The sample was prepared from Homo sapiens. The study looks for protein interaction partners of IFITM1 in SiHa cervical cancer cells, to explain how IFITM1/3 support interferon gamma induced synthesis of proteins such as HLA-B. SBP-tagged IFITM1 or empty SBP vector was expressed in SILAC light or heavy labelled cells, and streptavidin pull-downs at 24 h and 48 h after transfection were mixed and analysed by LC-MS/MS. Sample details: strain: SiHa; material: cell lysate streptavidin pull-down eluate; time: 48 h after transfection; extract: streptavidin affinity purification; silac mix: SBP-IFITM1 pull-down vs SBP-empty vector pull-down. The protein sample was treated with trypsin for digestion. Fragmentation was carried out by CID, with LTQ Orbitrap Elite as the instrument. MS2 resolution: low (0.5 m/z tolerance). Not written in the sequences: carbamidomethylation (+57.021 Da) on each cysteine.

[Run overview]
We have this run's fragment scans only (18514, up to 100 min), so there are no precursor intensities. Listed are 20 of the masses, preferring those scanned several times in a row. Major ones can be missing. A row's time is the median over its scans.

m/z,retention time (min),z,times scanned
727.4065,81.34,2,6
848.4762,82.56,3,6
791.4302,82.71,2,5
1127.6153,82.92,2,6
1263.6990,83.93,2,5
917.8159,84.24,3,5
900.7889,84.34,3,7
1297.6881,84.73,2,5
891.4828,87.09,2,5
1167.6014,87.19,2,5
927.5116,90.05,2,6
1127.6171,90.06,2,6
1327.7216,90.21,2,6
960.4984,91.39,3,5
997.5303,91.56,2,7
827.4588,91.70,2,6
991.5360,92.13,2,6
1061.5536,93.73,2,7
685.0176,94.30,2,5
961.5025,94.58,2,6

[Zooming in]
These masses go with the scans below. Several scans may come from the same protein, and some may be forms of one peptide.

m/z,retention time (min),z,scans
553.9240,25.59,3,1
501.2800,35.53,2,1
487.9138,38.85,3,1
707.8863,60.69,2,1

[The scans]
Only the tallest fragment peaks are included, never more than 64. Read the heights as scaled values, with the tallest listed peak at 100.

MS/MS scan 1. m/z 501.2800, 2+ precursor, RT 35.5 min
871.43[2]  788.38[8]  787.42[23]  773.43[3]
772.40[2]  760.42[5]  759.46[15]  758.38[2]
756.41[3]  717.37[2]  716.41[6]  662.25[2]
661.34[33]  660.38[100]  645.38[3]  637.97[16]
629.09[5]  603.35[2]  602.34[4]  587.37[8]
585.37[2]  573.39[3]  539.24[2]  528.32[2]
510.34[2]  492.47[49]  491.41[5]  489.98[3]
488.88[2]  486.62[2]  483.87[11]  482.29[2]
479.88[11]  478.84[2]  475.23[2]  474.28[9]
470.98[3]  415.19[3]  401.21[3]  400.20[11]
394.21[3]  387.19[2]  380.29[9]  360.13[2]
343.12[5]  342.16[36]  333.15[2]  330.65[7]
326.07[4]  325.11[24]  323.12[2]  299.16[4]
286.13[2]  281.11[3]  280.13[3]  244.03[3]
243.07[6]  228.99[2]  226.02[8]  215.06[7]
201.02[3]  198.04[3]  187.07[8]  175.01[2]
Shortlist:
1. LESSGAGGR(+6.02)R(+6.02) (confidence 0.75)
2. LEATINELV (confidence 0.05)
3. another sequence or form (confidence 0.20)
From: Myeloid leukemia factor 2 (MLF2, Q15773), if the peptide is right
Assigned peaks (top candidate):
871.43[2] [n/a]  788.38[8] [n/a]  787.42[23] [n/a]  773.43[3] [n/a]
772.40[2] [n/a]  760.42[5] [y8+ iso1]  759.46[15] [y8+]  758.38[2] [n/a]
756.41[3] [n/a]  717.37[2] [n/a]  716.41[6] [n/a]  662.25[2] [n/a]
661.34[33] [n/a]  660.38[100] [n/a]  645.38[3] [n/a]  637.97[16] [n/a]
629.09[5] [n/a]  603.35[2] [b7+ iso1]  602.34[4] [b7+]  587.37[8] [n/a]
585.37[2] [y6+]  573.39[3] [n/a]  539.24[2] [n/a]  528.32[2] [y5+]
510.34[2] [n/a]  492.47[49] [precursor-H2O++]  491.41[5] [n/a]  489.98[3] [n/a]
488.88[2] [n/a]  486.62[2] [n/a]  483.87[11] [n/a]  482.29[2] [n/a]
479.88[11] [n/a]  478.84[2] [n/a]  475.23[2] [b5+ iso1]  474.28[9] [b5+]
470.98[3] [n/a]  415.19[3] [n/a]  401.21[3] [y3+ iso1]  400.20[11] [y3+]
394.21[3] [n/a]  387.19[2] [n/a]  380.29[9] [y8++]  360.13[2] [n/a]
343.12[5] [n/a]  342.16[36] [n/a]  333.15[2] [n/a]  330.65[7] [n/a]
326.07[4] [n/a]  325.11[24] [y2-H2O+]  323.12[2] [n/a]  299.16[4] [n/a]
286.13[2] [n/a]  281.11[3] [n/a]  280.13[3] [n/a]  244.03[3] [n/a]
243.07[6] [b2+]  228.99[2] [n/a]  226.02[8] [n/a]  215.06[7] [a2+]
201.02[3] [n/a]  198.04[3] [n/a]  187.07[8] [n/a]  175.01[2] [n/a]

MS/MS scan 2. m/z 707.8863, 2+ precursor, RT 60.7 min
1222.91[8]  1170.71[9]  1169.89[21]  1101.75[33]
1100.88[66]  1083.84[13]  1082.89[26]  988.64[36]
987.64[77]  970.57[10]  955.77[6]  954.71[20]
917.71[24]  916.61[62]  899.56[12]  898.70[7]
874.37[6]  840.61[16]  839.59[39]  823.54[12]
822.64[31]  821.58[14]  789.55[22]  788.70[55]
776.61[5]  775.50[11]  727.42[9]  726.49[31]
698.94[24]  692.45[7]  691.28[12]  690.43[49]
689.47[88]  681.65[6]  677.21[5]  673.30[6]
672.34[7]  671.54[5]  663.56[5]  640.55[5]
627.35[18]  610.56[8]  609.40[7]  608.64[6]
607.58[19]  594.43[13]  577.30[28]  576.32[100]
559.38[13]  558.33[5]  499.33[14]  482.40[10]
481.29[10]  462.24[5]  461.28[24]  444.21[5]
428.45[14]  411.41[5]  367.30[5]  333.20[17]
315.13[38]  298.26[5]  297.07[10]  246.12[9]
Shortlist:
1. NSILAQVLDQSAR (confidence 0.99)
From: Programmed cell death protein 5 (PDCD5, O14737)
Assigned peaks:
1222.91[8] [n/a]  1170.71[9] [b11+ iso1]  1169.89[21] [b11+]  1101.75[33] [y10+ iso1]
1100.88[66] [y10+]  1083.84[13] [n/a]  1082.89[26] [b10+ or y10-H2O+]  988.64[36] [y9+ iso1]
987.64[77] [y9+]  970.57[10] [y9-NH3+]  955.77[6] [b9+ iso1]  954.71[20] [b9+]
917.71[24] [y8+ iso1]  916.61[62] [y8+]  899.56[12] [y8-NH3+]  898.70[7] [y8-H2O+]
874.37[6] [n/a]  840.61[16] [b8+ iso1]  839.59[39] [b8+]  823.54[12] [n/a]
822.64[31] [n/a]  821.58[14] [b8-H2O+]  789.55[22] [y7+ iso1]  788.70[55] [y7+]
776.61[5] [n/a]  775.50[11] [n/a]  727.42[9] [b7+ iso1]  726.49[31] [b7+]
698.94[24] [precursor-H2O++]  692.45[7] [n/a]  691.28[12] [n/a]  690.43[49] [y6+ iso1]
689.47[88] [y6+]  681.65[6] [n/a]  677.21[5] [n/a]  673.30[6] [n/a]
672.34[7] [y6-NH3+]  671.54[5] [y6-H2O+]  663.56[5] [n/a]  640.55[5] [n/a]
627.35[18] [b6+]  610.56[8] [b6-NH3+]  609.40[7] [b6-H2O+]  608.64[6] [n/a]
607.58[19] [y11++]  594.43[13] [n/a]  577.30[28] [y5+ iso1]  576.32[100] [y5+]
559.38[13] [y5-NH3+]  558.33[5] [y5-H2O+]  499.33[14] [b5+]  482.40[10] [b5-NH3+]
481.29[10] [b5-H2O+]  462.24[5] [y4+ iso1]  461.28[24] [y4+]  444.21[5] [y4-NH3+]
428.45[14] [b4+]  411.41[5] [b4-NH3+]  367.30[5] [n/a]  333.20[17] [y3+]
315.13[38] [b3+]  298.26[5] [n/a]  297.07[10] [b3-H2O+]  246.12[9] [y2+]

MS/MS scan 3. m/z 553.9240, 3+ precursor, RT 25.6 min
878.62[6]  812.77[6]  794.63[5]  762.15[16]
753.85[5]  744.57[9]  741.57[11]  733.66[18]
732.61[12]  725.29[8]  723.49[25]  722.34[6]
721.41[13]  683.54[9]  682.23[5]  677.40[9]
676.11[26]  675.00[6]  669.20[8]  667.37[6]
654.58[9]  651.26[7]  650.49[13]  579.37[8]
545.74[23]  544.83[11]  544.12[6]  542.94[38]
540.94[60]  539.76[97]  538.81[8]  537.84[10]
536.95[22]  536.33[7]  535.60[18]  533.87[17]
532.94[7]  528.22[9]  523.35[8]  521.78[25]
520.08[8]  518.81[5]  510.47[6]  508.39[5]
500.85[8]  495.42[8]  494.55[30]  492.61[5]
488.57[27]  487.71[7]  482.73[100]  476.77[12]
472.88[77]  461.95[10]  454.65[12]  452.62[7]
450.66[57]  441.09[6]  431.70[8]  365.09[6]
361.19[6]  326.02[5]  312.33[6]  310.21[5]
Shortlist:
1. HGDPGDAAQQEAK(+43.01)HR (confidence 0.65)
2. another sequence or form (confidence 0.35)
From: Programmed cell death protein 5 (PDCD5, O14737), if the peptide is right
Assigned peaks:
878.62[6] [n/a]  812.77[6] [n/a]  794.63[5] [n/a]  762.15[16] [y14++]
753.85[5] [n/a]  744.57[9] [n/a]  741.57[11] [n/a]  733.66[18] [y13++]
732.61[12] [n/a]  725.29[8] [n/a]  723.49[25] [n/a]  722.34[6] [b8+ iso1]
721.41[13] [b8+]  683.54[9] [y5+]  682.23[5] [n/a]  677.40[9] [n/a]
676.11[26] [y12++]  675.00[6] [b13++]  669.20[8] [n/a]  667.37[6] [n/a]
654.58[9] [n/a]  651.26[7] [n/a]  650.49[13] [n/a]  579.37[8] [b6+]
545.74[23] [n/a]  544.83[11] [b11-H2O++]  544.12[6] [n/a]  542.94[38] [n/a]
540.94[60] [n/a]  539.76[97] [n/a]  538.81[8] [n/a]  537.84[10] [n/a]
536.95[22] [n/a]  536.33[7] [y4-H2O+]  535.60[18] [n/a]  533.87[17] [n/a]
532.94[7] [n/a]  528.22[9] [n/a]  523.35[8] [n/a]  521.78[25] [n/a]
520.08[8] [n/a]  518.81[5] [n/a]  510.47[6] [n/a]  508.39[5] [n/a]
500.85[8] [n/a]  495.42[8] [n/a]  494.55[30] [n/a]  492.61[5] [n/a]
488.57[27] [n/a]  487.71[7] [n/a]  482.73[100] [n/a]  476.77[12] [n/a]
472.88[77] [n/a]  461.95[10] [n/a]  454.65[12] [n/a]  452.62[7] [n/a]
450.66[57] [n/a]  441.09[6] [n/a]  431.70[8] [n/a]  365.09[6] [n/a]
361.19[6] [n/a]  326.02[5] [n/a]  312.33[6] [n/a]  310.21[5] [b3+]

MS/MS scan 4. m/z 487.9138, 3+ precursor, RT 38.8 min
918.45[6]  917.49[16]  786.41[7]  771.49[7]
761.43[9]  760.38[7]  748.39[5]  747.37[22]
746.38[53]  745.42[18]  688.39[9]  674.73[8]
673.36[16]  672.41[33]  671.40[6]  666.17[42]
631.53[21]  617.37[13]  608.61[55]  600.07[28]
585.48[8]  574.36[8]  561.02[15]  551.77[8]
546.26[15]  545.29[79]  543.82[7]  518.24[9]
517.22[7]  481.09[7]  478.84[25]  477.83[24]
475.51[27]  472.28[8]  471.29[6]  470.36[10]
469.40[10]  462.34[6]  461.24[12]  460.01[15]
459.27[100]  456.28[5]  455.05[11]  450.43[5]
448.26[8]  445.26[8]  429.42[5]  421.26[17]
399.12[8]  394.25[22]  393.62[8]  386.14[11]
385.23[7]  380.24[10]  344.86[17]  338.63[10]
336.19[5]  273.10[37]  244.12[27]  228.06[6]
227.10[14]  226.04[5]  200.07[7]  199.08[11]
Shortlist:
1. LSNRPAFMPSEGR (confidence 0.90)
2. VEVTDMIELEQR (confidence 0.05)
Assigned peaks (top candidate):
918.45[6] [b8+ iso1]  917.49[16] [b8+]  786.41[7] [b7+]  771.49[7] [n/a]
761.43[9] [n/a]  760.38[7] [n/a]  748.39[5] [n/a]  747.37[22] [n/a]
746.38[53] [n/a]  745.42[18] [n/a]  688.39[9] [n/a]  674.73[8] [y12++]
673.36[16] [n/a]  672.41[33] [n/a]  671.40[6] [n/a]  666.17[42] [n/a]
631.53[21] [y11++]  617.37[13] [n/a]  608.61[55] [n/a]  600.07[28] [n/a]
585.48[8] [n/a]  574.36[8] [y10++]  561.02[15] [n/a]  551.77[8] [n/a]
546.26[15] [y5+ iso1]  545.29[79] [y5+]  543.82[7] [n/a]  518.24[9] [n/a]
517.22[7] [n/a]  481.09[7] [n/a]  478.84[25] [n/a]  477.83[24] [n/a]
475.51[27] [n/a]  472.28[8] [n/a]  471.29[6] [n/a]  470.36[10] [n/a]
469.40[10] [n/a]  462.34[6] [n/a]  461.24[12] [n/a]  460.01[15] [n/a]
459.27[100] [b8++]  456.28[5] [n/a]  455.05[11] [n/a]  450.43[5] [n/a]
448.26[8] [y4+]  445.26[8] [n/a]  429.42[5] [n/a]  421.26[17] [n/a]
399.12[8] [n/a]  394.25[22] [n/a]  393.62[8] [b7++]  386.14[11] [n/a]
385.23[7] [n/a]  380.24[10] [n/a]  344.86[17] [n/a]  338.63[10] [y6++]
336.19[5] [n/a]  273.10[37] [y5++]  244.12[27] [n/a]  228.06[6] [n/a]
227.10[14] [n/a]  226.04[5] [n/a]  200.07[7] [n/a]  199.08[11] [n/a]

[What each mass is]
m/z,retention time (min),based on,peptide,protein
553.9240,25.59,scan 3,HGDPGDAAQQEAK(+43.01)HR (uncertain),"PDCD5, if the peptide is right"
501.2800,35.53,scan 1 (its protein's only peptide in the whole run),LESSGAGGR(+6.02)R(+6.02) (uncertain),"MLF2, if the peptide is right (rests on one peptide)"
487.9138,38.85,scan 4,LSNRPAFMPSEGR,-
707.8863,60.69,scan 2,NSILAQVLDQSAR,PDCD5